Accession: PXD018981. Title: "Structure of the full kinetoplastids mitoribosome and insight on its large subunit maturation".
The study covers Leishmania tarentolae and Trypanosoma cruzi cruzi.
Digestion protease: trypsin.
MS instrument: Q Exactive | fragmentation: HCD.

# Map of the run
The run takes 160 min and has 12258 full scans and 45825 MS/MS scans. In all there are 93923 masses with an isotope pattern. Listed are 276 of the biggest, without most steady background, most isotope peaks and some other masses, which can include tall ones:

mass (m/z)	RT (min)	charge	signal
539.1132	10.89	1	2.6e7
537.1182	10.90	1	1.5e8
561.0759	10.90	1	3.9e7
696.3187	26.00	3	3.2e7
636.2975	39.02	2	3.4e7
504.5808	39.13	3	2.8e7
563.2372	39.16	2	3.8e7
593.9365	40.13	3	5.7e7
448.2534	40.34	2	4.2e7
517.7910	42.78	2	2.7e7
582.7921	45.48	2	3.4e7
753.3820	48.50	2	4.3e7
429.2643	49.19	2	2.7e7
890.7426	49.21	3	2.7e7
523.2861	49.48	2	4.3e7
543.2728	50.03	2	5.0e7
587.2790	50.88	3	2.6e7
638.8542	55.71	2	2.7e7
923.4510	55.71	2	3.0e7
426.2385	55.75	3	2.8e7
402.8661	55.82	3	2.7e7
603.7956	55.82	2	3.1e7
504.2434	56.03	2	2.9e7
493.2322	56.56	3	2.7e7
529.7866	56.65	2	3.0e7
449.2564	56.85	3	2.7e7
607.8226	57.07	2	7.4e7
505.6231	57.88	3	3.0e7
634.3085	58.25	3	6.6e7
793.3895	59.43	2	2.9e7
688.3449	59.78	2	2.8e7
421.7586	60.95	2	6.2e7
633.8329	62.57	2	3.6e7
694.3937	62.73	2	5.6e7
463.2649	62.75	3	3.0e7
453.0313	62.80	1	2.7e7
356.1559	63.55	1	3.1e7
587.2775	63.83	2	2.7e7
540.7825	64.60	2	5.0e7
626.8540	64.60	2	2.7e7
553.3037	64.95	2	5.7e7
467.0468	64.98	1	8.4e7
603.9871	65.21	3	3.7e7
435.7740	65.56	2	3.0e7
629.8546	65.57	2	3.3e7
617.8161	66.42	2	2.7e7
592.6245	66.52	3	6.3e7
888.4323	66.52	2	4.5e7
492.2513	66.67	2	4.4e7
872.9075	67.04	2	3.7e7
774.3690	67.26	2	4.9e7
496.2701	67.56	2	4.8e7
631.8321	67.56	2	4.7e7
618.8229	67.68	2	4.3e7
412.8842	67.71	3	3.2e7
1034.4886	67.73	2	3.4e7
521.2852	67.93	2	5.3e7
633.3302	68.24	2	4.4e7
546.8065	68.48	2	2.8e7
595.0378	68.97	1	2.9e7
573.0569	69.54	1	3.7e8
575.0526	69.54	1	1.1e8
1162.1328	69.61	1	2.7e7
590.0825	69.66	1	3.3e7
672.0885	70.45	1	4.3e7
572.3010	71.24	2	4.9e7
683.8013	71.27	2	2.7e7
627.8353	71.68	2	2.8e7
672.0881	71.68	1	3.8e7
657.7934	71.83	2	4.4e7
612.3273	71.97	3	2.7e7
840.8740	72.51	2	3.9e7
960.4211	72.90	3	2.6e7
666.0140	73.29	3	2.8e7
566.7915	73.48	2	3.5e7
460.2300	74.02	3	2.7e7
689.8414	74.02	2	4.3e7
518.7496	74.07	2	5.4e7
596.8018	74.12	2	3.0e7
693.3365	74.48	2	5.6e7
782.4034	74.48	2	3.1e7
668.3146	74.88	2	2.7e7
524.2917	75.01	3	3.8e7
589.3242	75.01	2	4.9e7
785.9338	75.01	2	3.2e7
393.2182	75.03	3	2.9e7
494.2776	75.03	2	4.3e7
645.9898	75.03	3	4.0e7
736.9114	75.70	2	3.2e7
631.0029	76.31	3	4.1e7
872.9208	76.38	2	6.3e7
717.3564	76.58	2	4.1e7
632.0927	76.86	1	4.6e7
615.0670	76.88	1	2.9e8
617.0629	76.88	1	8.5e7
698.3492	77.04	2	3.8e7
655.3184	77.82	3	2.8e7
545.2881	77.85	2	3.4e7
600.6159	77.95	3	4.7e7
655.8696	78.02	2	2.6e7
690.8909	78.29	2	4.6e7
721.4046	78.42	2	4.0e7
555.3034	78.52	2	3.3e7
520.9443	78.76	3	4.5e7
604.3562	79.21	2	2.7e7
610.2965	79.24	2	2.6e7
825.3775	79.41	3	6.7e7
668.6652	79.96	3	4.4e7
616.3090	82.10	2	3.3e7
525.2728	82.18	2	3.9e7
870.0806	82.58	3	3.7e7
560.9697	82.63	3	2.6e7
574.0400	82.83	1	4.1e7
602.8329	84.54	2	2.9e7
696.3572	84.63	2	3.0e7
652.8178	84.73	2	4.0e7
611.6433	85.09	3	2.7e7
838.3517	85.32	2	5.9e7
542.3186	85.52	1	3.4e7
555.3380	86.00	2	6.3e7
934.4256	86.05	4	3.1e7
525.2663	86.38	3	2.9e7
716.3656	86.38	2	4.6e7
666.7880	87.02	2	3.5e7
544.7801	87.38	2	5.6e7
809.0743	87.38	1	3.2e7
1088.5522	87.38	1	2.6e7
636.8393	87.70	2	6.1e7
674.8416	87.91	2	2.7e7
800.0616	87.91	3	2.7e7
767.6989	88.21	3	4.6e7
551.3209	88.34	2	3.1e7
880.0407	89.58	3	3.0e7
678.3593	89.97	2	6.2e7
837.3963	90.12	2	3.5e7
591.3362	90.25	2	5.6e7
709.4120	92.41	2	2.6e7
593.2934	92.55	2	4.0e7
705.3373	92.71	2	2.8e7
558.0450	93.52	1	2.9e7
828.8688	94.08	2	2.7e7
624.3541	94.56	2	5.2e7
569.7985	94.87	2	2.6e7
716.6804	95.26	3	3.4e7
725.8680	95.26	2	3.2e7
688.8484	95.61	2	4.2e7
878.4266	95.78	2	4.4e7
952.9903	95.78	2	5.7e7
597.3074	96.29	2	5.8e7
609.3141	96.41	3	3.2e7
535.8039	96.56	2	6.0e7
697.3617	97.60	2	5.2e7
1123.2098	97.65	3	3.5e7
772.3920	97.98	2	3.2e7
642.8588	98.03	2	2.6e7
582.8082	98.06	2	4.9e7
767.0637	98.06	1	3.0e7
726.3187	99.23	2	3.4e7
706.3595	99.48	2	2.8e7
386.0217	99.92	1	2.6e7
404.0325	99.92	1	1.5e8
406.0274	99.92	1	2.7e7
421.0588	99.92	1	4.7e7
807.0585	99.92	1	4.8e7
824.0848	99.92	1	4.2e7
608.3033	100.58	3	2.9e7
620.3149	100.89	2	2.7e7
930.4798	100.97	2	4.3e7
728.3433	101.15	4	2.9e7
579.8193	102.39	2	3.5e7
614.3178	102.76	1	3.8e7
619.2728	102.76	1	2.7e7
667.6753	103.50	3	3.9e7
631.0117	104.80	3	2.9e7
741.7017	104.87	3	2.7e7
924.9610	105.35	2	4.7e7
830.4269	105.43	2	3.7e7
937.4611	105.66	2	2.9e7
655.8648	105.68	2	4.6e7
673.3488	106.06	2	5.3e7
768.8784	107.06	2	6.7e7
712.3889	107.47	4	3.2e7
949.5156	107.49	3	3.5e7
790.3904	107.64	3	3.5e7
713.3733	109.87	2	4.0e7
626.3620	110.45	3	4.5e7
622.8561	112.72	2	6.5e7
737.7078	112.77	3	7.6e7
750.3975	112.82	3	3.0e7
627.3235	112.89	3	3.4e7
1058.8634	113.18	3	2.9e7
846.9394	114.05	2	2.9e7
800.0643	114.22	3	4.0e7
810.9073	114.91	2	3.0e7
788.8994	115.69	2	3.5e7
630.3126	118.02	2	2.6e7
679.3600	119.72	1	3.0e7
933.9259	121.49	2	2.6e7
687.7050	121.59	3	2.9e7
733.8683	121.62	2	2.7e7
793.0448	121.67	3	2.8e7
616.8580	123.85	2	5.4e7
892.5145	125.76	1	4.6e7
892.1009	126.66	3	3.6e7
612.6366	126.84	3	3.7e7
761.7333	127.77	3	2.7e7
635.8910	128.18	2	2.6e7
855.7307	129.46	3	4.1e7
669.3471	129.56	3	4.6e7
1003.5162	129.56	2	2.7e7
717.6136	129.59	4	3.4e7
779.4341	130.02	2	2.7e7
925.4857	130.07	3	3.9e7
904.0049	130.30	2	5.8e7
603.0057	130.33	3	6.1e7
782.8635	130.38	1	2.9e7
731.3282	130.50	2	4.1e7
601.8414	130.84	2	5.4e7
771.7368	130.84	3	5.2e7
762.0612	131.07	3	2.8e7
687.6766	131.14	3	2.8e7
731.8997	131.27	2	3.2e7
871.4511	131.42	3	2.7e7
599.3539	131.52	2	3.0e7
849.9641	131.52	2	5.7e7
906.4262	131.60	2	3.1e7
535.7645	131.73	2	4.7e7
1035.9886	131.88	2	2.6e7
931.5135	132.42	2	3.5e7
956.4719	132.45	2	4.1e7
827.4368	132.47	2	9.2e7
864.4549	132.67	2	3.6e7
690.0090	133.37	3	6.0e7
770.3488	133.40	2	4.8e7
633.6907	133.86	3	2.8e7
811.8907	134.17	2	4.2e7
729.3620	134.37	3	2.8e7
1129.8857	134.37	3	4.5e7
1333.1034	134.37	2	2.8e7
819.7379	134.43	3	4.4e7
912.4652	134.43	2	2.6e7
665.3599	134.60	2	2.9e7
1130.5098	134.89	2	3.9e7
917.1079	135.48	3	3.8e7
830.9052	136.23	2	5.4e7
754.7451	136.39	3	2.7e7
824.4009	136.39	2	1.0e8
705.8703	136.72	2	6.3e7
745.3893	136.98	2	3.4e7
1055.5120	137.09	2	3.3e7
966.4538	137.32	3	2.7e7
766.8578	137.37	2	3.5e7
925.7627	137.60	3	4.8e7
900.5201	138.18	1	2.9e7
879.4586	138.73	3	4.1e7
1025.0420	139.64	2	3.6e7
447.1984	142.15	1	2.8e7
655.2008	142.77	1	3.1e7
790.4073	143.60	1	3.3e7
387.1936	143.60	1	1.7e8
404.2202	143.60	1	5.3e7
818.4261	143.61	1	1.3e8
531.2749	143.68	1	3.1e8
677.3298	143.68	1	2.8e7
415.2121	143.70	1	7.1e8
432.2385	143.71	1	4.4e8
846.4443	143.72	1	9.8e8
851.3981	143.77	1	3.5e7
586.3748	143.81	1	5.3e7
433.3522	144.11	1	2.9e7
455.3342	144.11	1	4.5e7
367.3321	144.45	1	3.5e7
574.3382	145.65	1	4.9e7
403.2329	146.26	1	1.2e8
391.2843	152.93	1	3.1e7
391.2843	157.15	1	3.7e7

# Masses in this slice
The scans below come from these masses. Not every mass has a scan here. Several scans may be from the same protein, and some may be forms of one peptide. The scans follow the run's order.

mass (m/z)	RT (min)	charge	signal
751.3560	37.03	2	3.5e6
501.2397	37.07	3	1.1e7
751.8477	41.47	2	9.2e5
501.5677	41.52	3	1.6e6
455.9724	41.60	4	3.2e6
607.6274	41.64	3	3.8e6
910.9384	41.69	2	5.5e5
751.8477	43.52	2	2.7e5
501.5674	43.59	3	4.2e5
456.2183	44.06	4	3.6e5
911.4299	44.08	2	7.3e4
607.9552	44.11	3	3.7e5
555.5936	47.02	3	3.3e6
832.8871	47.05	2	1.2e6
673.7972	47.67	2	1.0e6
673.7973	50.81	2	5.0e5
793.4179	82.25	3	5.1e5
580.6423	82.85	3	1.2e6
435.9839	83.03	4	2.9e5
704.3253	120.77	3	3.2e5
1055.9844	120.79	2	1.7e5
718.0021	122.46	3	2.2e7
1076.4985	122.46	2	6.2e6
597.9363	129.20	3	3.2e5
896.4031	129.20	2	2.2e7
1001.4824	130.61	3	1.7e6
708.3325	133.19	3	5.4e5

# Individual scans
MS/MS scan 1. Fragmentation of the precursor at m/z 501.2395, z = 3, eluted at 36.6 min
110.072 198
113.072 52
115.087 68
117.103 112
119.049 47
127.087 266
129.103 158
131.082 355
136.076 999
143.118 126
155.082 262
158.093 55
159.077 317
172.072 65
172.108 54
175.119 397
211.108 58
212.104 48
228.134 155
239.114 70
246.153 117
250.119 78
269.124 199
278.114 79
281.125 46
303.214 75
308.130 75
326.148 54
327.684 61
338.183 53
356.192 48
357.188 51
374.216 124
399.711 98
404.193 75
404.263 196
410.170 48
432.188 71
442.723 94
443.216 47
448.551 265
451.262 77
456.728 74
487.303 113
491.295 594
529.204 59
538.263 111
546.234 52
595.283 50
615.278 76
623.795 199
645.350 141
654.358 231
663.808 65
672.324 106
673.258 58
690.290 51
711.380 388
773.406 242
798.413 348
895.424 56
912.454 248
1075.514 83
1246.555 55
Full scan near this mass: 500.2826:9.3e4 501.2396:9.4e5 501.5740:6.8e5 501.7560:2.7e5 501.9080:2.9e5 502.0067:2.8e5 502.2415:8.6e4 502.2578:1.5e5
Assignment: TGPGNYNSGYSTKR - 99%
Source protein: Uncharacterized protein (LtaPh_1507700, A0A640KDV4)
Annotated peaks:
127.087,GP-CO internal
131.082,a2+
136.076,imm Y
155.082,GP internal
158.093,y1-NH3+
159.077,b2+
172.072,GN internal
175.119,y1+
212.104,GPG internal
228.134,a3+
246.153,y4++
250.119,NY-CO internal
269.124,PGN internal
278.114,NY internal
303.214,y2+
326.148,GPGN internal
327.684,y5++
356.192,y6++
399.711,y7++
404.263,y3+
410.170,b5-NH3+
432.188,PGNY internal
448.551,y12+++
456.728,y8++
491.295,y4+
538.263,y9++
546.234,PGNYN internal
595.283,y10++
615.278,y11-NH3++
623.795,y11++
654.358,y5+
663.808,y12-NH3++
672.324,y12++
711.380,y6+
798.413,y7+
895.424,y8-NH3+
912.454,y8+
1075.514,y9+

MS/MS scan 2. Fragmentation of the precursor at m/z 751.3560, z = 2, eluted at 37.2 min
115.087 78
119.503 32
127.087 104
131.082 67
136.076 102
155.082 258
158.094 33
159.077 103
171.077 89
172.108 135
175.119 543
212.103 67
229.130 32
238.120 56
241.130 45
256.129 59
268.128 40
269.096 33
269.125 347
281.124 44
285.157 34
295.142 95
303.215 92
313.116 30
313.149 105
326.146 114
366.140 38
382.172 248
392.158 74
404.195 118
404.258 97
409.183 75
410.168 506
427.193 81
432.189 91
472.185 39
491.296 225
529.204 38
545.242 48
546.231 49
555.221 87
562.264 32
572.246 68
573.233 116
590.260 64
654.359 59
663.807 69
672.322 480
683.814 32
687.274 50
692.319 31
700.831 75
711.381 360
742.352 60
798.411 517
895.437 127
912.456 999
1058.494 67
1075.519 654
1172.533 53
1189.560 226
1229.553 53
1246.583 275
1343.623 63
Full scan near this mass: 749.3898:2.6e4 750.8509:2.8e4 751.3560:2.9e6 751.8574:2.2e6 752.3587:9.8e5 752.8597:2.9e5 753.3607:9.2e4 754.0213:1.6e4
The same neutral mass as scan 1, in a different charge state. The peaks in common include scan 1's y3+, y4+, y5+, y6+, y7+, y8+, y9+ and y12++.
Assignment: TGPGNYNSGYSTKR - 99%
Source protein: Uncharacterized protein (LtaPh_1507700, A0A640KDV4)
Annotated peaks:
127.087,GP-CO internal
131.082,a2+
136.076,imm Y
155.082,GP internal
158.094,y1-NH3+
159.077,b2+
175.119,y1+
212.103,GPG internal
238.120,b3-H2O+
256.129,b3+
269.125,PGN internal
285.157,a4+
295.142,b4-H2O+
303.215,y2+
313.149,b4+
326.146,GPGN internal
392.158,NYN internal
404.258,y3+
409.183,b5-H2O+
410.168,b5-NH3+
427.193,b5+
432.189,PGNY internal
491.296,y4+
546.231,PGNYN internal
562.264,a6+
572.246,b6-H2O+
573.233,b6-NH3+
590.260,b6+
654.359,y5+
663.807,y12-NH3++
672.322,y12++
687.274,b7-NH3+
692.319,y13-NH3++
700.831,y13++
711.381,y6+
742.352,precursor-H2O++
798.411,y7+
895.437,y8-NH3+
912.456,y8+
1058.494,y9-NH3+
1075.519,y9+
1172.533,y10-NH3+
1189.560,y10+
1229.553,y11-NH3+
1246.583,y11+

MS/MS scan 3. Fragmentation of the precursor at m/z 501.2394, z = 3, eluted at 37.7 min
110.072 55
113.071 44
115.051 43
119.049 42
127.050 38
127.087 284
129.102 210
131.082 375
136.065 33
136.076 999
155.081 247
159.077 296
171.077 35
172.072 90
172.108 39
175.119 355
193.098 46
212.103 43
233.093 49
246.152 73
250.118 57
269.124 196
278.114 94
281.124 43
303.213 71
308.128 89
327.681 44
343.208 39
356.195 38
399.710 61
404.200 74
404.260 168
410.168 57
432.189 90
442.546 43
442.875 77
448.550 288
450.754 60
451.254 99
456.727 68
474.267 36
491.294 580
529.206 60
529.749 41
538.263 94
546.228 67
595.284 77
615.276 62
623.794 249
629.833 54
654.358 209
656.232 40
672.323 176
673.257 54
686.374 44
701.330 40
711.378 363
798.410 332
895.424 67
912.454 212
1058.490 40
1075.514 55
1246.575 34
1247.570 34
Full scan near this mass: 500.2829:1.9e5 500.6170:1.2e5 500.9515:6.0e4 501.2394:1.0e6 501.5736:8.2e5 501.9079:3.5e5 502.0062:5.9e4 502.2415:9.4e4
Same precursor as scan 1. Recurring here: that scan's y8+, y8++, y9+, y9++, y10++, y11++, y12++ and y12+++.
Assignment: TGPGNYNSGYSTKR - 99%
Source protein: Uncharacterized protein (LtaPh_1507700, A0A640KDV4)
Annotated peaks:
127.087,GP-CO internal
131.082,a2+
136.076,imm Y
155.081,GP internal
159.077,b2+
172.072,GN internal
175.119,y1+
212.103,GPG internal
246.152,y4++
250.118,NY-CO internal
269.124,PGN internal
278.114,NY internal
303.213,y2+
327.681,y5++
356.195,y6++
399.710,y7++
404.260,y3+
410.168,b5-NH3+
432.189,PGNY internal
448.550,y12+++
456.727,y8++
474.267,y4-NH3+
491.294,y4+
529.749,y9-NH3++
538.263,y9++
546.228,PGNYN internal
595.284,y10++
615.276,y11-NH3++
623.794,y11++
654.358,y5+
672.323,y12++
711.378,y6+
798.410,y7+
895.424,y8-NH3+
912.454,y8+
1058.490,y9-NH3+
1075.514,y9+
1246.575,y11+
1247.570,y11+ isotope

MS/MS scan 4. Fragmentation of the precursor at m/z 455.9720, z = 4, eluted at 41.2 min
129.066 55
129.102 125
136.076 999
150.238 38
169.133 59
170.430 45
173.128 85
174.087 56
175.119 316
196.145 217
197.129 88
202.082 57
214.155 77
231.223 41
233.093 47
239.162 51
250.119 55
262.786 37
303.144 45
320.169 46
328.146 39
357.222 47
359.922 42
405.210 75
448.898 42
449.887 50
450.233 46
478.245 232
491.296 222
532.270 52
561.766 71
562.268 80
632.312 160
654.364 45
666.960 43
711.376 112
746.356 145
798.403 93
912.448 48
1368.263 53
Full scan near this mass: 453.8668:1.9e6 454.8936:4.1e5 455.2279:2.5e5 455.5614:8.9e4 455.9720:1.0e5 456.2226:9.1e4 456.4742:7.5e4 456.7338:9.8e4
Relative to scan 2, the neutral mass is about 319.16 Da heavier. The peaks in common include that scan's y1+, y4+, y5+, y6+, y7+ and y8+. Moved by the same mass: scan 2's b2+ to 478.245 (b4+ here), b4+ to 632.312 (b6+ here), b5+ to 746.356 (b7+ here).
Assignment: YRTGPGNYNSGYSTKR - 99%
Source protein: Uncharacterized protein (LtaPh_1507700, A0A640KDV4)
Annotated peaks:
136.076,imm Y
174.087,NS-CO internal
175.119,y1+
202.082,NS internal
303.144,b2-NH3+
320.169,b2+
478.245,b4+
491.296,y4+
632.312,b6+
654.364,y5+
711.376,y6+
746.356,b7+
798.403,y7+
912.448,y8+

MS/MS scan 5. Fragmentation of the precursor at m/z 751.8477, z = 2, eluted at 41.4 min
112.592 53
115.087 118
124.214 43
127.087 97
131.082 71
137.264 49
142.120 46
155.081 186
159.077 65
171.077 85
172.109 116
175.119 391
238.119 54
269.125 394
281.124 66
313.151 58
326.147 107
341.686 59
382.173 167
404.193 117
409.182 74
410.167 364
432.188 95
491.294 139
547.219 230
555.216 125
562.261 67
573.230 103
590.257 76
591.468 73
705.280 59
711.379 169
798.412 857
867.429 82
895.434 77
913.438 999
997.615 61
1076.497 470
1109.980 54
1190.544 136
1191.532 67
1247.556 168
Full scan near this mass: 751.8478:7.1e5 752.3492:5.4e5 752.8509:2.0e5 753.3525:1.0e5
Compared with scan 2, this peptide measures about 0.98 Da heavier. The peaks in common include that scan's b2+, b4+, b6+, y1+, y4+, y6+ and y7+. Moved by the same mass: scan 2's y8+ to 913.438, y9+ to 1076.497, y10+ to 1190.544, y11+ to 1247.556.
Assignment: TGPGNYN(+0.98)SGYSTKR - 99%
Source protein: Uncharacterized protein (LtaPh_1507700, A0A640KDV4)
Annotated peaks:
127.087,GP-CO internal
131.082,a2+
155.081,GP internal
159.077,b2+
175.119,y1+
238.119,b3-H2O+
269.125,PGN internal
313.151,b4+
326.147,GPGN internal
409.182,b5-H2O+
410.167,b5-NH3+
432.188,PGNY internal
491.294,y4+
547.219,PGNYN(+0.98) internal
562.261,a6+
573.230,b6-NH3+
590.257,b6+
705.280,b7+
711.379,y6+
798.412,y7+
895.434,y8-H2O+
913.438,y8+
1076.497,y9+
1190.544,y10+
1247.556,y11+

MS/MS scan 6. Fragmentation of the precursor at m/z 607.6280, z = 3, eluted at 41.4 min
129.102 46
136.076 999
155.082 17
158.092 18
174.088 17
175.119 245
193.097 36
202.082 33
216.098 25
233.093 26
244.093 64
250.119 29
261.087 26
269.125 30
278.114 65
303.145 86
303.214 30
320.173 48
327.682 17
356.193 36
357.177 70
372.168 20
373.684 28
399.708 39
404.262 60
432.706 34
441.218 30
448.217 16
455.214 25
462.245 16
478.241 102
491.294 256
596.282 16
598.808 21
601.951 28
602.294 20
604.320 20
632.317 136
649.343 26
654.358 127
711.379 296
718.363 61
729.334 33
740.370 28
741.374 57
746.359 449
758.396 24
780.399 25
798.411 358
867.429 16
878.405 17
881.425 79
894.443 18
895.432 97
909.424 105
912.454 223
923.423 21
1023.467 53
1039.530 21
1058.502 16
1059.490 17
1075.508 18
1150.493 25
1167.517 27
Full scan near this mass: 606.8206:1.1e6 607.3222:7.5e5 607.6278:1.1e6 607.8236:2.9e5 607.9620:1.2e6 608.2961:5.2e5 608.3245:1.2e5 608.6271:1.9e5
Same neutral mass as scan 4, at another charge and at about the same time. The peaks in common include that scan's b6+, b7+, y1+, y4+, y5+, y6+, y7+ and y8+.
Assignment: YRTGPGNYNSGYSTKR - 99%
Source protein: Uncharacterized protein (LtaPh_1507700, A0A640KDV4)
Annotated peaks:
136.076,imm Y
155.082,GP internal
158.092,y1-NH3+
174.088,NS-CO internal
175.119,y1+
202.082,NS internal
250.119,NY-CO internal
269.125,PGN internal
278.114,NY internal
303.145,b2-NH3+
303.214,y2+
320.173,b2+
327.682,y5++
356.193,y6++
373.684,b7++
399.708,y7++
404.262,y3+
448.217,y8-NH3++
455.214,b8++
478.241,b4+
491.294,y4+
601.951,precursor-NH3+++
604.320,a6+
632.317,b6+
654.358,y5+
711.379,y6+
718.363,a7+
729.334,b7-NH3+
746.359,b7+
780.399,y7-H2O+
798.411,y7+
881.425,a8+
894.443,y8-H2O+
895.432,y8-NH3+
909.424,b8+
912.454,y8+
1023.467,b9+
1075.508,y9+
1150.493,b11-NH3+
1167.517,b11+

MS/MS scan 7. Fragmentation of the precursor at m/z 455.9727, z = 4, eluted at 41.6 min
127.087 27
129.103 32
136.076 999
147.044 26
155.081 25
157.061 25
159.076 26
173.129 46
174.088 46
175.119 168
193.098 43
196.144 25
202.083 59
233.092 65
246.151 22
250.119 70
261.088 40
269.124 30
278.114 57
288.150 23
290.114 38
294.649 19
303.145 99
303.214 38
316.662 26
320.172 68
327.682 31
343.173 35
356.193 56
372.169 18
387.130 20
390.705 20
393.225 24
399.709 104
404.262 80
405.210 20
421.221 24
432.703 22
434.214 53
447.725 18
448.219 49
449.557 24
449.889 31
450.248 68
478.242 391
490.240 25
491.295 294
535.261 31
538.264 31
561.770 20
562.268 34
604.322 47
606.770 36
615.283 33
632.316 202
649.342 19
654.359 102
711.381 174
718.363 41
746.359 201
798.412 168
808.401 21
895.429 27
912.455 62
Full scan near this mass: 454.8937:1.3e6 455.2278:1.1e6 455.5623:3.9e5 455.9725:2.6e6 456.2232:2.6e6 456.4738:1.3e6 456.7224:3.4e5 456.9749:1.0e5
Same neutral mass as scan 6, at another charge and at about the same time. The peaks in common include scan 6's y4+, y5+, y5++, y6+, y6++, y7+, y7++ and y8+.
Assignment: YRTGPGNYNSGYSTKR - 99%
Source protein: Uncharacterized protein (LtaPh_1507700, A0A640KDV4)
Annotated peaks:
127.087,GP-CO internal
136.076,imm Y
155.081,GP internal
159.076,TG internal
174.088,NS-CO internal
175.119,y1+
202.083,NS internal
246.151,y4++
250.119,NY-CO internal
269.124,PGN internal
278.114,NY internal
288.150,b5++
303.145,b2-NH3+
303.214,y2+
316.662,b6++
320.172,b2+
327.682,y5++
356.193,y6++
390.705,y7-H2O++
393.225,a3+
399.709,y7++
404.262,y3+
421.221,b3+
447.725,y8-H2O++
448.219,y8-NH3++
450.248,a4+
478.242,b4+
491.295,y4+
538.264,y9++
604.322,a6+
632.316,b6+
654.359,y5+
711.381,y6+
718.363,a7+
746.359,b7+
798.412,y7+
895.429,y8-NH3+
912.455,y8+

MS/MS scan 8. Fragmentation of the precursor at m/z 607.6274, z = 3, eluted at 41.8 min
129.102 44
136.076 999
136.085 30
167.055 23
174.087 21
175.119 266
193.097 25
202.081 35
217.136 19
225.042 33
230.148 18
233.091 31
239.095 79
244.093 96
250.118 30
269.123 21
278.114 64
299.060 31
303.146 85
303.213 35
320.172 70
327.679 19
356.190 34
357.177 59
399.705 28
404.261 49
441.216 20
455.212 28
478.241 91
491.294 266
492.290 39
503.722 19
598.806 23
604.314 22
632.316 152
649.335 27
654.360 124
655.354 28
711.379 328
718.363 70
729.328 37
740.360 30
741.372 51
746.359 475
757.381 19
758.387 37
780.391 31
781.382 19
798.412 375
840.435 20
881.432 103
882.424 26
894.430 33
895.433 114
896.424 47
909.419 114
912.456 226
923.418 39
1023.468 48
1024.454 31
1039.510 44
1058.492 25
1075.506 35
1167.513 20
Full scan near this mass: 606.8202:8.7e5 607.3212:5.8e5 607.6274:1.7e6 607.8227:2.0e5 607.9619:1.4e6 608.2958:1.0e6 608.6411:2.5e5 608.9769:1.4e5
The same neutral mass as scan 7, at another charge and at about the same time. Recurring here: that scan's y4+, y5+, y5++, y6+, y6++, y7+, y7++ and y8+.
Assignment: YRTGPGNYNSGYSTKR - 99%
Source protein: Uncharacterized protein (LtaPh_1507700, A0A640KDV4)
Annotated peaks:
136.076,imm Y
174.087,NS-CO internal
175.119,y1+
202.081,NS internal
230.148,TK internal
250.118,NY-CO internal
269.123,PGN internal
278.114,NY internal
303.146,b2-NH3+
303.213,y2+
320.172,b2+
327.679,y5++
356.190,y6++
399.705,y7++
404.261,y3+
455.212,b8++
478.241,b4+
491.294,y4+
503.722,b9-NH3++
632.316,b6+
654.360,y5+
711.379,y6+
718.363,a7+
729.328,b7-NH3+
746.359,b7+
780.391,y7-H2O+
781.382,y7-NH3+
798.412,y7+
881.432,a8+
894.430,y8-H2O+
895.433,y8-NH3+
909.419,b8+
912.456,y8+
1023.468,b9+
1058.492,y9-NH3+
1075.506,y9+
1167.513,b11+

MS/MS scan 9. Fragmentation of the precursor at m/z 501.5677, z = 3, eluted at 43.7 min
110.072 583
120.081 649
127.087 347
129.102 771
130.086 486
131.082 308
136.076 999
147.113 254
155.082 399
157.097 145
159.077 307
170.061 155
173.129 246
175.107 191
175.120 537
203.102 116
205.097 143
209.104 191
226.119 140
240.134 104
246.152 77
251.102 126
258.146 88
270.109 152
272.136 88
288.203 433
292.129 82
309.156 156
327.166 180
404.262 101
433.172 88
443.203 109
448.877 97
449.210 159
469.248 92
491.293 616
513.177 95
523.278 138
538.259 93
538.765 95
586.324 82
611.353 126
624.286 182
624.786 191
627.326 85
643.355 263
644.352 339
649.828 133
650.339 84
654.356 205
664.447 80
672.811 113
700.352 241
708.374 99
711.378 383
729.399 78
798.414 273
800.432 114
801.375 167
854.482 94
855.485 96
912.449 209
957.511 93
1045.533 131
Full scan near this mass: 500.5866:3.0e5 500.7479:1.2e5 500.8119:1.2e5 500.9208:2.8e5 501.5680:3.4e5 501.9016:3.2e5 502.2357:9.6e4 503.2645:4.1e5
The same neutral mass as scan 5, at another charge, but 2 min later. A modification may sit on another residue here, which would move the fragments between the two sites. The peaks in common include that scan's b2+, y1+, y4+, y6+ and y7+.
Assignment: TGPGN(+0.98)YNSGYSTKR - 95%
Source protein: Uncharacterized protein (LtaPh_1507700, A0A640KDV4)
Annotated peaks:
131.082,a2+
136.076,imm Y
159.077,b2+
175.120,y1+
246.152,y4++
270.109,PGN(+0.98) internal
404.262,y3+
433.172,PGN(+0.98)Y internal
448.877,y12+++
449.210,y12+++ isotope
491.293,y4+
538.259,y9++
538.765,y9++ isotope
624.286,y11++
624.786,y11++ isotope
654.356,y5+
672.811,y12++
711.378,y6+
798.414,y7+
912.449,y8+

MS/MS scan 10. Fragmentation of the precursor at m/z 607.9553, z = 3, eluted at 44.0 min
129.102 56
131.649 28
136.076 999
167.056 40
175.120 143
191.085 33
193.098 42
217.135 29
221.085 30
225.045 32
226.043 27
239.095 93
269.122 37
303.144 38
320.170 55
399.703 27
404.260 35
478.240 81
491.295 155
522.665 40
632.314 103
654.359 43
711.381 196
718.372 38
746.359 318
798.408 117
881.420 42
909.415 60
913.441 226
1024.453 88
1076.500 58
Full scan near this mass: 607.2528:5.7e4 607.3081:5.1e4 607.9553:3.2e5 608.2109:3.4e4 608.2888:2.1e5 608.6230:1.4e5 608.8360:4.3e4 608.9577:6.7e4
Against scan 6, the neutral mass is about 0.98 Da heavier. Shared peaks include scan 6's b8+, y1+, y3+, y4+, y5+, y6+, y7+ and y7++. Moved by the same mass: that scan's b9+ to 1024.453, y8+ to 913.441, y9+ to 1076.500.
Assignment: YRTGPGNYN(+0.98)SGYSTKR - 99%
Source protein: Uncharacterized protein (LtaPh_1507700, A0A640KDV4)
Annotated peaks:
136.076,imm Y
175.120,y1+
269.122,PGN internal
303.144,b2-NH3+
320.170,b2+
399.703,y7++
404.260,y3+
478.240,b4+
491.295,y4+
632.314,b6+
654.359,y5+
711.381,y6+
746.359,b7+
798.408,y7+
881.420,a8+
909.415,b8+
913.441,y8+
1024.453,b9+
1076.500,y9+

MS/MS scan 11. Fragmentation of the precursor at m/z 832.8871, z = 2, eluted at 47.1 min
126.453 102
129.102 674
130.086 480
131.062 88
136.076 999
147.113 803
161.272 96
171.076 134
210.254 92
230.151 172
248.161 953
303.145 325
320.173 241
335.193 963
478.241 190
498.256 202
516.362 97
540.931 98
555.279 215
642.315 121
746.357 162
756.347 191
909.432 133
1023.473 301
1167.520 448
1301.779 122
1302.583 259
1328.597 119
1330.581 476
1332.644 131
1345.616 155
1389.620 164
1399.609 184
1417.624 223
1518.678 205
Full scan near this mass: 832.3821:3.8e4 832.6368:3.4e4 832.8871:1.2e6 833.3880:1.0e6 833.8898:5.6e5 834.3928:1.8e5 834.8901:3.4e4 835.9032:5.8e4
Compared with scan 4, the neutral mass is about 156.10 Da lighter. Shared peaks include that scan's b2+, b4+ and b7+. Moved by the same mass: scan 4's y4+ to 335.193 (y3+ here), y5+ to 498.256 (y4+ here), y6+ to 555.279 (y5+ here), y7+ to 642.315 (y6+ here), y8+ to 756.347 (y7+ here).
Assignment: YRTGPGNYNSGYSTK - 99%
Source protein: Uncharacterized protein (LtaPh_1507700, A0A640KDV4)
Annotated peaks:
129.102,y1-H2O+
130.086,y1-NH3+
136.076,imm Y
147.113,y1+
230.151,y2-H2O+
248.161,y2+
303.145,b2-NH3+
320.173,b2+
335.193,y3+
478.241,b4+
498.256,y4+
555.279,y5+
642.315,y6+
746.357,b7+
756.347,y7+
909.432,b8+
1023.473,b9+
1167.520,b11+
1302.583,a12+
1328.597,y13-NH3+
1330.581,b12+
1345.616,y13+
1389.620,a13+
1399.609,b13-H2O+
1417.624,b13+
1518.678,b14+

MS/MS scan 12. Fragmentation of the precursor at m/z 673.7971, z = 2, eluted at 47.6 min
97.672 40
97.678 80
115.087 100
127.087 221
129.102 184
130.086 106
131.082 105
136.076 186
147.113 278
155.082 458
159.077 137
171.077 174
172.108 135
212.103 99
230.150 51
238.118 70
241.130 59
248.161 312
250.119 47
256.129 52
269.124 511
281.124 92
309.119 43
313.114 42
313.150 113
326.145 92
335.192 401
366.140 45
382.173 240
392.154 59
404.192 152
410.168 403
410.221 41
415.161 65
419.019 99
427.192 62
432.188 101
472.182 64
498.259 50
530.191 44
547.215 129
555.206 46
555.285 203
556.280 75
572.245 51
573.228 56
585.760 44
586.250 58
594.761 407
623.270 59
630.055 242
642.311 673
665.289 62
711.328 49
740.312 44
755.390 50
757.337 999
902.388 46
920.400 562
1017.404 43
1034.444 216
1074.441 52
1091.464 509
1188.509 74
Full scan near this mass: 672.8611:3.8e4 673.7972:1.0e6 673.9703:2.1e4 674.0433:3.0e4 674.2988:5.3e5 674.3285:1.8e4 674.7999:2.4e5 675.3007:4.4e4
Against scan 5, this peptide measures about 156.10 Da lighter. Shared peaks include that scan's b2+ and b4+. Shifted by that mass: that scan's y4+ to 335.192 (y3+ here), y7+ to 642.311 (y6+ here), y8+ to 757.337 (y7+ here), y9+ to 920.400 (y8+ here), y10+ to 1034.444 (y9+ here).
Assignment: TGPGNYN(+0.98)SGYSTK - 99%
Source protein: Uncharacterized protein (LtaPh_1507700, A0A640KDV4)
Annotated peaks:
127.087,GP-CO internal
129.102,y1-H2O+
130.086,y1-NH3+
131.082,a2+
136.076,imm Y
147.113,y1+
155.082,GP internal
159.077,b2+
212.103,GPG internal
230.150,y2-H2O+
238.118,b3-H2O+
248.161,y2+
256.129,b3+
269.124,PGN internal
313.150,b4+
326.145,GPGN internal
335.192,y3+
410.168,b5-NH3+
427.192,b5+
432.188,PGNY internal
498.259,y4+
547.215,PGNYN(+0.98) internal
572.245,b6-H2O+
573.228,b6-NH3+
585.760,y11-H2O++
586.250,y11-NH3++
594.761,y11++
623.270,y12++
642.311,y6+
665.289,precursor-NH3++
740.312,y7-NH3+
757.337,y7+
902.388,y8-H2O+
920.400,y8+
1034.444,y9+
1074.441,y10-NH3+
1091.464,y10+
1188.509,y11+

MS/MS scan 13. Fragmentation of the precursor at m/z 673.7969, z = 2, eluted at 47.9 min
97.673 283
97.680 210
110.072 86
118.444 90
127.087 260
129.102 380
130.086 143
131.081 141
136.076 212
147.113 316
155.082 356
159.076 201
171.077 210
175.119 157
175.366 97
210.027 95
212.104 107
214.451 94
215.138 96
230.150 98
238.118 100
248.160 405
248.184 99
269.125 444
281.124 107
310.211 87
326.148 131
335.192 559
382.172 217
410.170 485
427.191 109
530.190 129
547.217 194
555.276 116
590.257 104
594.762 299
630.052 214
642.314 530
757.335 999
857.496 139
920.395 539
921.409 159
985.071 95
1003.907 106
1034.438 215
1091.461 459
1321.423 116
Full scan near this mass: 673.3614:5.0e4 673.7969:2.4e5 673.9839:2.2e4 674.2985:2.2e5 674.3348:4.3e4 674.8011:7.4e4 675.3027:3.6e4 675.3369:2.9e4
Same precursor as scan 12 and at about the same time. Recurring here: scan 12's y2+, y3+, y6+, y7+, y8+, y9+, y10+ and y11++.
Assignment: TGPGNYN(+0.98)SGYSTK - 99%
Source protein: Uncharacterized protein (LtaPh_1507700, A0A640KDV4)
Annotated peaks:
127.087,GP-CO internal
129.102,y1-H2O+
130.086,y1-NH3+
131.081,a2+
136.076,imm Y
147.113,y1+
155.082,GP internal
159.076,b2+
212.104,GPG internal
230.150,y2-H2O+
238.118,b3-H2O+
248.160,y2+
269.125,PGN internal
326.148,GPGN internal
335.192,y3+
410.170,b5-NH3+
427.191,b5+
547.217,PGNYN(+0.98) internal
555.276,y5+
590.257,b6+
594.762,y11++
642.314,y6+
757.335,y7+
920.395,y8+
1034.438,y9+
1091.461,y10+

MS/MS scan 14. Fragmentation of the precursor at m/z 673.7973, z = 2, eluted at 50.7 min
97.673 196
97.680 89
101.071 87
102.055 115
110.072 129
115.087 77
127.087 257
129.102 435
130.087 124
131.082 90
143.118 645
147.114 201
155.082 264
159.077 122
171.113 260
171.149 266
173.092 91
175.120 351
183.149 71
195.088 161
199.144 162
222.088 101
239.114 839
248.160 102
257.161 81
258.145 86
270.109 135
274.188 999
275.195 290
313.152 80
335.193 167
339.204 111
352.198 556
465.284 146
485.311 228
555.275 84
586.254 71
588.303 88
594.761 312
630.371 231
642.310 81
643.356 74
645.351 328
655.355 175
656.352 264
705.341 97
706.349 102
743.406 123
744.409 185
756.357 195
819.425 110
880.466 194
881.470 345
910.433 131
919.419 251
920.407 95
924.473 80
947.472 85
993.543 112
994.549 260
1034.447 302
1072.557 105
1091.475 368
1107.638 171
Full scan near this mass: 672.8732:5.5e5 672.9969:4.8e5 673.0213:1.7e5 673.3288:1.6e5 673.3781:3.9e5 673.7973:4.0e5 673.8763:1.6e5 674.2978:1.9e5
Same precursor as scan 12, but 3 min later. A modification may sit on another residue here, which would move the fragments between the two sites. Recurring here: scan 12's b4+, y1+, y2+, y3+, y6+, y9+, y10+ and y11++.
Assignment: TGPGN(+0.98)YNSGYSTK - 98%
Source protein: Uncharacterized protein (LtaPh_1507700, A0A640KDV4)
Annotated peaks:
129.102,y1-H2O+
130.087,y1-NH3+
131.082,a2+
147.114,y1+
159.077,b2+
248.160,y2+
313.152,b4+
335.193,y3+
555.275,y5+
586.254,y11-NH3++
594.761,y11++
642.310,y6+
756.357,y7+
919.419,y8+
1034.447,y9+
1091.475,y10+

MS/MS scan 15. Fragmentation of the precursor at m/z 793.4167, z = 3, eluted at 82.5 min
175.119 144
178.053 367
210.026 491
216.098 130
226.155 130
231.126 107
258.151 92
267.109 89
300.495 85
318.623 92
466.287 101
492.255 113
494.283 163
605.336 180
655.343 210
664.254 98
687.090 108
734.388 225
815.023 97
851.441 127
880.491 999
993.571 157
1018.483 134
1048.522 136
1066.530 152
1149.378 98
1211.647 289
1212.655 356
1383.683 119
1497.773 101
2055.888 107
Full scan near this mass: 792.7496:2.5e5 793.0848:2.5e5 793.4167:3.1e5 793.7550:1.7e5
Assignment: RTHVLEDNTVSMIPKHELEK via the M+2 peak - 90%
Source protein: Uncharacterized protein (LtaPh_1507700, A0A640KDV4)
Annotated peaks:
216.098,NT internal
226.155,PK internal
267.109,HE internal
466.287,a4+
492.255,PKHE internal
494.283,b4+
655.343,y5+
734.388,PKHELE internal
851.441,b7+
880.491,y7+
993.571,y8+
1048.522,b9-H2O+
1066.530,b9+
1211.647,y10+
1212.655,y10+ isotope
1383.683,b12+

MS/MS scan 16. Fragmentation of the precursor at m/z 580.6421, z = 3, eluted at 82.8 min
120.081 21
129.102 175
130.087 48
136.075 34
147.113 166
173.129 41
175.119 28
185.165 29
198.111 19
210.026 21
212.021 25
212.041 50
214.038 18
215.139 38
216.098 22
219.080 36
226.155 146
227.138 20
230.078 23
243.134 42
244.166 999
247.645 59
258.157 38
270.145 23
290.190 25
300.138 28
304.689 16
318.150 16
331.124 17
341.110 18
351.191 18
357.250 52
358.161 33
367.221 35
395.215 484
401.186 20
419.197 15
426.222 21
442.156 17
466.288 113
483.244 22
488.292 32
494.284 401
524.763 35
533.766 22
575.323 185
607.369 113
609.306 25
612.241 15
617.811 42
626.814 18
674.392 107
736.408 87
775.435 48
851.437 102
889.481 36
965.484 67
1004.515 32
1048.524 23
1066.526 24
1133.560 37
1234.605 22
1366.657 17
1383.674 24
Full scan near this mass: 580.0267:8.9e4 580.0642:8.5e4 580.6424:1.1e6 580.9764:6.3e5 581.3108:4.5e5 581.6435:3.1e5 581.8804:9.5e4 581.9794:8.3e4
Assignment: RTHVLEDNTVSMIPK - 99%
Source protein: Uncharacterized protein (LtaPh_1507700, A0A640KDV4)
Annotated peaks:
129.102,y1-H2O+
130.087,y1-NH3+
147.113,y1+
198.111,b3++
215.139,LE-CO internal
216.098,NT internal
219.080,SM internal
226.155,y2-H2O+
227.138,y2-NH3+
230.078,DN internal
243.134,LE internal
244.166,y2+
247.645,b4++
258.157,b2+
300.138,VSM-H2O internal
318.150,VSM internal
331.124,DNT internal
357.250,y3+
358.161,LED internal
367.221,a3+
395.215,b3+
419.197,TVSM internal
426.222,b7++
466.288,a4+
483.244,b8++
488.292,y4+
494.284,b4+
524.763,b9-H2O++
533.766,b9++
575.323,y5+
607.369,b5+
617.811,b11-H2O++
626.814,b11++
674.392,y6+
736.408,b6+
775.435,y7+
851.437,b7+
889.481,y8+
965.484,b8+
1004.515,y9+
1048.524,b9-H2O+
1066.526,b9+
1133.560,y10+
1234.605,b11-H2O+
1366.657,b12-NH3+
1383.674,b12+

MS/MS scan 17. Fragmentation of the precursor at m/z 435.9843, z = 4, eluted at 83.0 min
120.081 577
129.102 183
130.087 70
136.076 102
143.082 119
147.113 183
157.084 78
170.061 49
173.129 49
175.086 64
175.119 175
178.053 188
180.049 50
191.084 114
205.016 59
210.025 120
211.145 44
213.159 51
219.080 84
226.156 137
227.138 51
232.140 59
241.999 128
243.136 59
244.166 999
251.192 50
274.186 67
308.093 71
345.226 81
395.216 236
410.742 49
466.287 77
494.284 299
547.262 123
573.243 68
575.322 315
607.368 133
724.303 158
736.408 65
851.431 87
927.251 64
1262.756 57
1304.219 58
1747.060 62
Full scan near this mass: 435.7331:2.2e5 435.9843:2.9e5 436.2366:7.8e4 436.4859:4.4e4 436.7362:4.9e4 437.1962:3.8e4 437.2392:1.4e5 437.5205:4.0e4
Assignment: RTHVLEDNTVSMIPK via the M+1 peak - 99%
Source protein: Uncharacterized protein (LtaPh_1507700, A0A640KDV4)
Annotated peaks:
129.102,y1-H2O+
130.087,y1-NH3+
147.113,y1+
191.084,SM-CO internal
211.145,IP internal
213.159,VL internal
219.080,SM internal
226.156,y2-H2O+
227.138,y2-NH3+
243.136,LE internal
244.166,y2+
395.216,b3+
466.287,a4+
494.284,b4+
575.322,y5+
607.368,b5+
736.408,b6+
851.431,b7+

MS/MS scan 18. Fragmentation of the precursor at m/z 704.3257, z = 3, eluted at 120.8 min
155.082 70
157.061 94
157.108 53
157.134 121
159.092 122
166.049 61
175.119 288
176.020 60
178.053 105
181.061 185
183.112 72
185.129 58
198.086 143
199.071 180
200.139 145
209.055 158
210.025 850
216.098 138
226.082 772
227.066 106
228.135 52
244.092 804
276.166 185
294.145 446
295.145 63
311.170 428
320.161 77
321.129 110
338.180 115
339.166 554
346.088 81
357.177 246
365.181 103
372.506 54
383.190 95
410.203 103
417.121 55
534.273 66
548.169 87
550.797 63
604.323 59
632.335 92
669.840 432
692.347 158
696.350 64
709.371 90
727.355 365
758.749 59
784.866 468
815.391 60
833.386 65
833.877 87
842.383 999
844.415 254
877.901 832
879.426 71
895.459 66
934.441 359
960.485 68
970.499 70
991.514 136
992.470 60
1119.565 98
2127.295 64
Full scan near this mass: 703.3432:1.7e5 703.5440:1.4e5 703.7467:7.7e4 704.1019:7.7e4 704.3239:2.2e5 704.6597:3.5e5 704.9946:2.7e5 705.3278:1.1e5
Assignment: ENLADDDMAQLWGTGRYR - 99%
Source protein: Uncharacterized protein (LtaPh_1507700, A0A640KDV4)
Annotated peaks:
157.108,y1-H2O+
157.134,LA-CO internal
159.092,imm W
175.119,y1+
185.129,LA internal
200.139,NL-CO internal
216.098,a2+
226.082,b2-H2O+
227.066,b2-NH3+
228.135,NL internal
244.092,b2+
338.180,y2+
339.166,b3-H2O+
346.088,DDD internal
357.177,b3+
410.203,b4-H2O+
534.273,y4-NH3+
604.323,y10++
669.840,y11++
692.347,y6-NH3+
709.371,y6+
727.355,y12++
784.866,y13++
833.386,y14-H2O++
833.877,y14-NH3++
842.383,y14++
877.901,y15++
895.459,y7+
934.441,y16++
991.514,y8-NH3+
1119.565,y9-NH3+

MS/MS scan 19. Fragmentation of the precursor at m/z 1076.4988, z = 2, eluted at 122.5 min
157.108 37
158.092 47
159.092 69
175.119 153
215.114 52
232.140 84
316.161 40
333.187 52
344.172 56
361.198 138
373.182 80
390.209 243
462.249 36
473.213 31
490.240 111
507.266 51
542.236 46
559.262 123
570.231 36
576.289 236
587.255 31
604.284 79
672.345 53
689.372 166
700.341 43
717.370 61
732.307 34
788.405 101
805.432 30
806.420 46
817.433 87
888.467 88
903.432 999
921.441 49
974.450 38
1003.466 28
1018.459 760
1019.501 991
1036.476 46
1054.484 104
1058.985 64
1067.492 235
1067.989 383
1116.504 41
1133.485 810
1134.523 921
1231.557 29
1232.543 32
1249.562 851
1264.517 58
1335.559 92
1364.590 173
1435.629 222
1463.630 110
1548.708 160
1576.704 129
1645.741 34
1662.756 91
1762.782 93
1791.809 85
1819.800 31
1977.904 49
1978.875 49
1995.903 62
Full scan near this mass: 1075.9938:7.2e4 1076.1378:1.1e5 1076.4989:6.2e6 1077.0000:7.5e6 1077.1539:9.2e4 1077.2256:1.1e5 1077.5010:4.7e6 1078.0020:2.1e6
Assignment: FGRENLADDDMAQLWGTGR - 99%
Source protein: Uncharacterized protein (LtaPh_1507700, A0A640KDV4)
Annotated peaks:
157.108,y1-H2O+
158.092,y1-NH3+
159.092,imm W
175.119,y1+
215.114,y2-NH3+
232.140,y2+
316.161,y3-NH3+
333.187,y3+
344.172,b3-NH3+
361.198,b3+
373.182,y4-NH3+
390.209,y4+
473.213,b4-NH3+
490.240,b4+
559.262,y5-NH3+
576.289,y5+
587.255,b5-NH3+
604.284,b5+
672.345,y6-NH3+
689.372,y6+
700.341,b6-NH3+
717.370,b6+
732.307,b13++
788.405,b7+
817.433,y7+
888.467,y8+
903.432,b8+
974.450,y17++
1018.459,b9+
1019.501,y9+
1067.492,precursor-H2O++
1067.989,precursor-NH3++
1133.485,b10+
1231.557,y11-H2O+
1232.543,y11-NH3+
1249.562,y11+
1264.517,b11+
1335.559,b12+
1364.590,y12+
1435.629,y13+
1463.630,b13+
1548.708,y14+
1576.704,b14+
1645.741,y15-NH3+
1662.756,y15+
1762.782,b15+
1791.809,y16+
1819.800,b16+

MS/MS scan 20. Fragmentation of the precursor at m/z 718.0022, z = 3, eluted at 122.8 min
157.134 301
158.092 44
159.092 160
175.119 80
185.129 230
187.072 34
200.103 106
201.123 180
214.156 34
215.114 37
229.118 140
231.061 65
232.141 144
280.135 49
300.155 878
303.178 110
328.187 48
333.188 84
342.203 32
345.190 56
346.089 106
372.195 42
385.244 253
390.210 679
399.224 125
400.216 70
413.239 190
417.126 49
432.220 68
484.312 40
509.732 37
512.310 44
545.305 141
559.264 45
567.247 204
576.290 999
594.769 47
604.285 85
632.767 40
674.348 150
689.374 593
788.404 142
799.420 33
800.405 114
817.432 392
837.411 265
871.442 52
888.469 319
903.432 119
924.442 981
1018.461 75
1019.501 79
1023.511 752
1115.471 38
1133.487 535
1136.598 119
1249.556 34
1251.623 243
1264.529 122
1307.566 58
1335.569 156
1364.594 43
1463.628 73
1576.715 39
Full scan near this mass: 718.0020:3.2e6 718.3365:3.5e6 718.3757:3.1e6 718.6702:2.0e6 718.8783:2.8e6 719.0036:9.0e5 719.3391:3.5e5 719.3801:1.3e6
Same neutral mass as scan 19, at another charge and at about the same time. The peaks in common include that scan's y4+, y5+, y6+, y7+, y8+, y9+, y11+ and y12+.
Assignment: FGRENLADDDMAQLWGTGR - 99%
Source protein: Uncharacterized protein (LtaPh_1507700, A0A640KDV4)
Annotated peaks:
158.092,y1-NH3+
159.092,imm W
175.119,y1+
187.072,AD internal
200.103,AQ internal
215.114,y2-NH3+
231.061,DD internal
232.141,y2+
280.135,y5-NH3++
333.188,y3+
345.190,y6++
346.089,DDD internal
390.210,y4+
400.216,y7-H2O++
417.126,ADDD internal
509.732,b9++
559.264,y5-NH3+
567.247,b10++
576.290,y5+
604.285,b5+
632.767,b11++
689.374,y6+
788.404,b7+
799.420,y7-H2O+
800.405,y7-NH3+
817.432,y7+
871.442,y8-NH3+
888.469,y8+
903.432,b8+
1018.461,b9+
1019.501,y9+
1115.471,b10-H2O+
1133.487,b10+
1249.556,y11+
1264.529,b11+
1307.566,a12+
1335.569,b12+
1364.594,y12+
1463.628,b13+
1576.715,b14+
Probable co-eluting peptide: ALDIVSYELEAGR, 2+, precursor 718.38. Ions: b2+ 185.129, b3+ 300.155, y3+ 303.178, b4+ 413.239, y4+ 432.220, b5+ 512.310, y5+ 545.305, y6+ 674.348, y7+ 837.411, y8+ 924.442, y9+ 1023.511, y10+ 1136.598, y11+ 1251.623

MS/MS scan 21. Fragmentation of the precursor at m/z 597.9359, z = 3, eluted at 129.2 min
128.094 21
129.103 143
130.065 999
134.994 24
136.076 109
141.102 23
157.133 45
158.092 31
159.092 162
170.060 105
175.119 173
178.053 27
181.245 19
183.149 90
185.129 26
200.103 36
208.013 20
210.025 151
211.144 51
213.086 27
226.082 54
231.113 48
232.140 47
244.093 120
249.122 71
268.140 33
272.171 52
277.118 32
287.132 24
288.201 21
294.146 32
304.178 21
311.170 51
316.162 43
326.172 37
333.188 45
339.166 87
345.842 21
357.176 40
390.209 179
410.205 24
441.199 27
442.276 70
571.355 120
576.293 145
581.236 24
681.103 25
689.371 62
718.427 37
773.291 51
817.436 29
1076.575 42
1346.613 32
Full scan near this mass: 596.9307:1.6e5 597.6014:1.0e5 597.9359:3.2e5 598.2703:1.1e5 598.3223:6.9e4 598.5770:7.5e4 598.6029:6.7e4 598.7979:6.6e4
Compared with scan 18, the neutral mass is about 319.17 Da lighter. Shared peaks include scan 18's b2+, b3+ and y1+. Moved by the same mass: scan 18's y6+ to 390.209 (y4+ here), y7+ to 576.293 (y5+ here).
Assignment: ENLADDDMAQLWGTGR - 99%
Source protein: Uncharacterized protein (LtaPh_1507700, A0A640KDV4)
Annotated peaks:
158.092,y1-NH3+
159.092,imm W
175.119,y1+
226.082,b2-H2O+
232.140,y2+
244.093,b2+
316.162,y3-NH3+
333.188,y3+
339.166,b3-H2O+
357.176,b3+
390.209,y4+
410.205,b4-H2O+
576.293,y5+
689.371,y6+
773.291,b7+
817.436,y7+

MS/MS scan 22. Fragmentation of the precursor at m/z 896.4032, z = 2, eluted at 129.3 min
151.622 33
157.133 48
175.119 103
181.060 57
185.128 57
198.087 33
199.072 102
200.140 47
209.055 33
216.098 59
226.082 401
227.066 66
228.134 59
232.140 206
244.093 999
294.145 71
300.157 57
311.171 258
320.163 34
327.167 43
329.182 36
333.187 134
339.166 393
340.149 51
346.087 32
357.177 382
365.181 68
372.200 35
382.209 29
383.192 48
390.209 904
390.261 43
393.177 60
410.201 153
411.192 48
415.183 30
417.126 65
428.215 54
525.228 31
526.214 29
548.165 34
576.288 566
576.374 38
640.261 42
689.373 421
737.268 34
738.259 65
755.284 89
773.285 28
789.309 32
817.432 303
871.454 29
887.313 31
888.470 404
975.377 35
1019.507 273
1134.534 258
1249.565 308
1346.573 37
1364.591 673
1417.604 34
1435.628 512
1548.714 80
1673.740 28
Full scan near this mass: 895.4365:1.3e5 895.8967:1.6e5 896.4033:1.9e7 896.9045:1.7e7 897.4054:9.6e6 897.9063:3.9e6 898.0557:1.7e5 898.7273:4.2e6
Same neutral mass as scan 21, at another charge and at about the same time. Shared peaks include that scan's b3+, y1+, y2+, y3+, y4+, y5+, y6+ and y7+.
Assignment: ENLADDDMAQLWGTGR - 99%
Source protein: Uncharacterized protein (LtaPh_1507700, A0A640KDV4)
Annotated peaks:
157.133,LA-CO internal
175.119,y1+
185.128,LA internal
200.140,NL-CO internal
216.098,a2+
226.082,b2-H2O+
227.066,b2-NH3+
228.134,NL internal
232.140,y2+
244.093,b2+
300.157,LAD internal
329.182,a3+
333.187,y3+
339.166,b3-H2O+
340.149,b3-NH3+
346.087,DDD internal
357.177,b3+
372.200,y4-H2O+
390.209,y4+
410.201,b4-H2O+
415.183,LADD internal
417.126,ADDD internal
428.215,b4+
525.228,b5-H2O+
526.214,b5-NH3+
576.288,y5+
640.261,b6-H2O+
689.373,y6+
755.284,b7-H2O+
817.432,y7+
887.313,b8-NH3+
888.470,y8+
975.377,b9+
1019.507,y9+
1134.534,y10+
1249.565,y11+
1346.573,y12-H2O+
1364.591,y12+
1417.604,y13-H2O+
1435.628,y13+
1548.714,y14+

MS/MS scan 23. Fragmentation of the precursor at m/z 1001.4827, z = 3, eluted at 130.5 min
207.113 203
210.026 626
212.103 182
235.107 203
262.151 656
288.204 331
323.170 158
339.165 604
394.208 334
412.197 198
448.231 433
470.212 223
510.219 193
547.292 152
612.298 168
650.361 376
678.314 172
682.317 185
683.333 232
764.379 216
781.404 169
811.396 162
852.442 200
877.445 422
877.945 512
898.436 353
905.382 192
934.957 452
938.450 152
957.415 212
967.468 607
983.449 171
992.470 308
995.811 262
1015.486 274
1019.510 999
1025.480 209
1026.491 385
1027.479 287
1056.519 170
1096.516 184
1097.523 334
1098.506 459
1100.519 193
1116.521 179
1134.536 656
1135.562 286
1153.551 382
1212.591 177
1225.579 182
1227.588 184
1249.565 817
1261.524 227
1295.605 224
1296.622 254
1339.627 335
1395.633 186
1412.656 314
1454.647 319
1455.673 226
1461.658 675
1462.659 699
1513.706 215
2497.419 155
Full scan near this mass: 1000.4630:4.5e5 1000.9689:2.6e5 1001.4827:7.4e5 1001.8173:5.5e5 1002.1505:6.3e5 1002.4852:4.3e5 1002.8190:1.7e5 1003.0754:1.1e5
Compared with scan 20, the neutral mass is about 850.44 Da heavier. Recurring here: scan 20's y9+ and y11+. Shifted by that mass, divided by the ion's charge: scan 20's b9++ to 934.957 (b16++ here), b10++ to 992.470 (b17++ here).
Assignment: VPWQPSRFGRENLADDDMAQLWGTGR - 60%
Source protein: Uncharacterized protein (LtaPh_1507700, A0A640KDV4), if the peptide is right
Annotated peaks:
412.197,PWQ internal
448.231,SRFG internal
877.445,b15++
877.945,b15++ isotope
934.957,b16++
992.470,b17++
995.811,precursor-NH3+++
1019.510,y9+
1116.521,y10-H2O+
1134.536,y10+
1249.565,y11+

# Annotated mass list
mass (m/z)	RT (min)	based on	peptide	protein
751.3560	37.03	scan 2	TGPGNYNSGYSTKR	Uncharacterized protein (A0A640KDV4)
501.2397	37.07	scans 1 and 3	TGPGNYNSGYSTKR	Uncharacterized protein (A0A640KDV4)
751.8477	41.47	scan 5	TGPGNYN(+0.98)SGYSTKR	Uncharacterized protein (A0A640KDV4)
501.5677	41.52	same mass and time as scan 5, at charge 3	TGPGNYN(+0.98)SGYSTKR	Uncharacterized protein (A0A640KDV4)
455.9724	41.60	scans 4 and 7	YRTGPGNYNSGYSTKR	Uncharacterized protein (A0A640KDV4)
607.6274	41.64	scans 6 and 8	YRTGPGNYNSGYSTKR	Uncharacterized protein (A0A640KDV4)
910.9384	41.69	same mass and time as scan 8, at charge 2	YRTGPGNYNSGYSTKR	Uncharacterized protein (A0A640KDV4)
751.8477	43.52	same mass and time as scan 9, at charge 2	TGPGN(+0.98)YNSGYSTKR	Uncharacterized protein (A0A640KDV4)
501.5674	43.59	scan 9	TGPGN(+0.98)YNSGYSTKR	Uncharacterized protein (A0A640KDV4)
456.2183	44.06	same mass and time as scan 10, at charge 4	YRTGPGNYN(+0.98)SGYSTKR	Uncharacterized protein (A0A640KDV4)
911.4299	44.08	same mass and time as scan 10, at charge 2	YRTGPGNYN(+0.98)SGYSTKR	Uncharacterized protein (A0A640KDV4)
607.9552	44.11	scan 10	YRTGPGNYN(+0.98)SGYSTKR	Uncharacterized protein (A0A640KDV4)
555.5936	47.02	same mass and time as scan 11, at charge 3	YRTGPGNYNSGYSTK	Uncharacterized protein (A0A640KDV4)
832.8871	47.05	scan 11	YRTGPGNYNSGYSTK	Uncharacterized protein (A0A640KDV4)
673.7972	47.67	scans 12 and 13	TGPGNYN(+0.98)SGYSTK	Uncharacterized protein (A0A640KDV4)
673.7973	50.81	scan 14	TGPGN(+0.98)YNSGYSTK	Uncharacterized protein (A0A640KDV4)
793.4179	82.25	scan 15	RTHVLEDNTVSMIPKHELEK via the M+2 peak	Uncharacterized protein (A0A640KDV4)
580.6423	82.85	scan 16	RTHVLEDNTVSMIPK	Uncharacterized protein (A0A640KDV4)
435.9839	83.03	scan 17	RTHVLEDNTVSMIPK via the M+1 peak	Uncharacterized protein (A0A640KDV4)
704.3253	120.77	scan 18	ENLADDDMAQLWGTGRYR	Uncharacterized protein (A0A640KDV4)
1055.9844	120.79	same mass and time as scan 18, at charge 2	ENLADDDMAQLWGTGRYR	Uncharacterized protein (A0A640KDV4)
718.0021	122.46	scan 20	FGRENLADDDMAQLWGTGR	Uncharacterized protein (A0A640KDV4)
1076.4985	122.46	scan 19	FGRENLADDDMAQLWGTGR	Uncharacterized protein (A0A640KDV4)
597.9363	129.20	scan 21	ENLADDDMAQLWGTGR	Uncharacterized protein (A0A640KDV4)
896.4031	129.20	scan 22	ENLADDDMAQLWGTGR	Uncharacterized protein (A0A640KDV4)
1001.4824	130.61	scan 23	VPWQPSRFGRENLADDDMAQLWGTGR (uncertain)	Uncharacterized protein (A0A640KDV4), if the peptide is right
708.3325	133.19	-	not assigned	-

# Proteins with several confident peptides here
- Scans 1, 2, 3, 4, 5, 6, 7, 8, 9, 10, 11, 12, 13, 14, 15, 16, 17, 18, 19, 20, 21 and 22: 9 peptides of Uncharacterized protein (LtaPh_1507700, A0A640KDV4). These scans cover residues 37-90 of its 655 residues. Scan 23 may belong here too.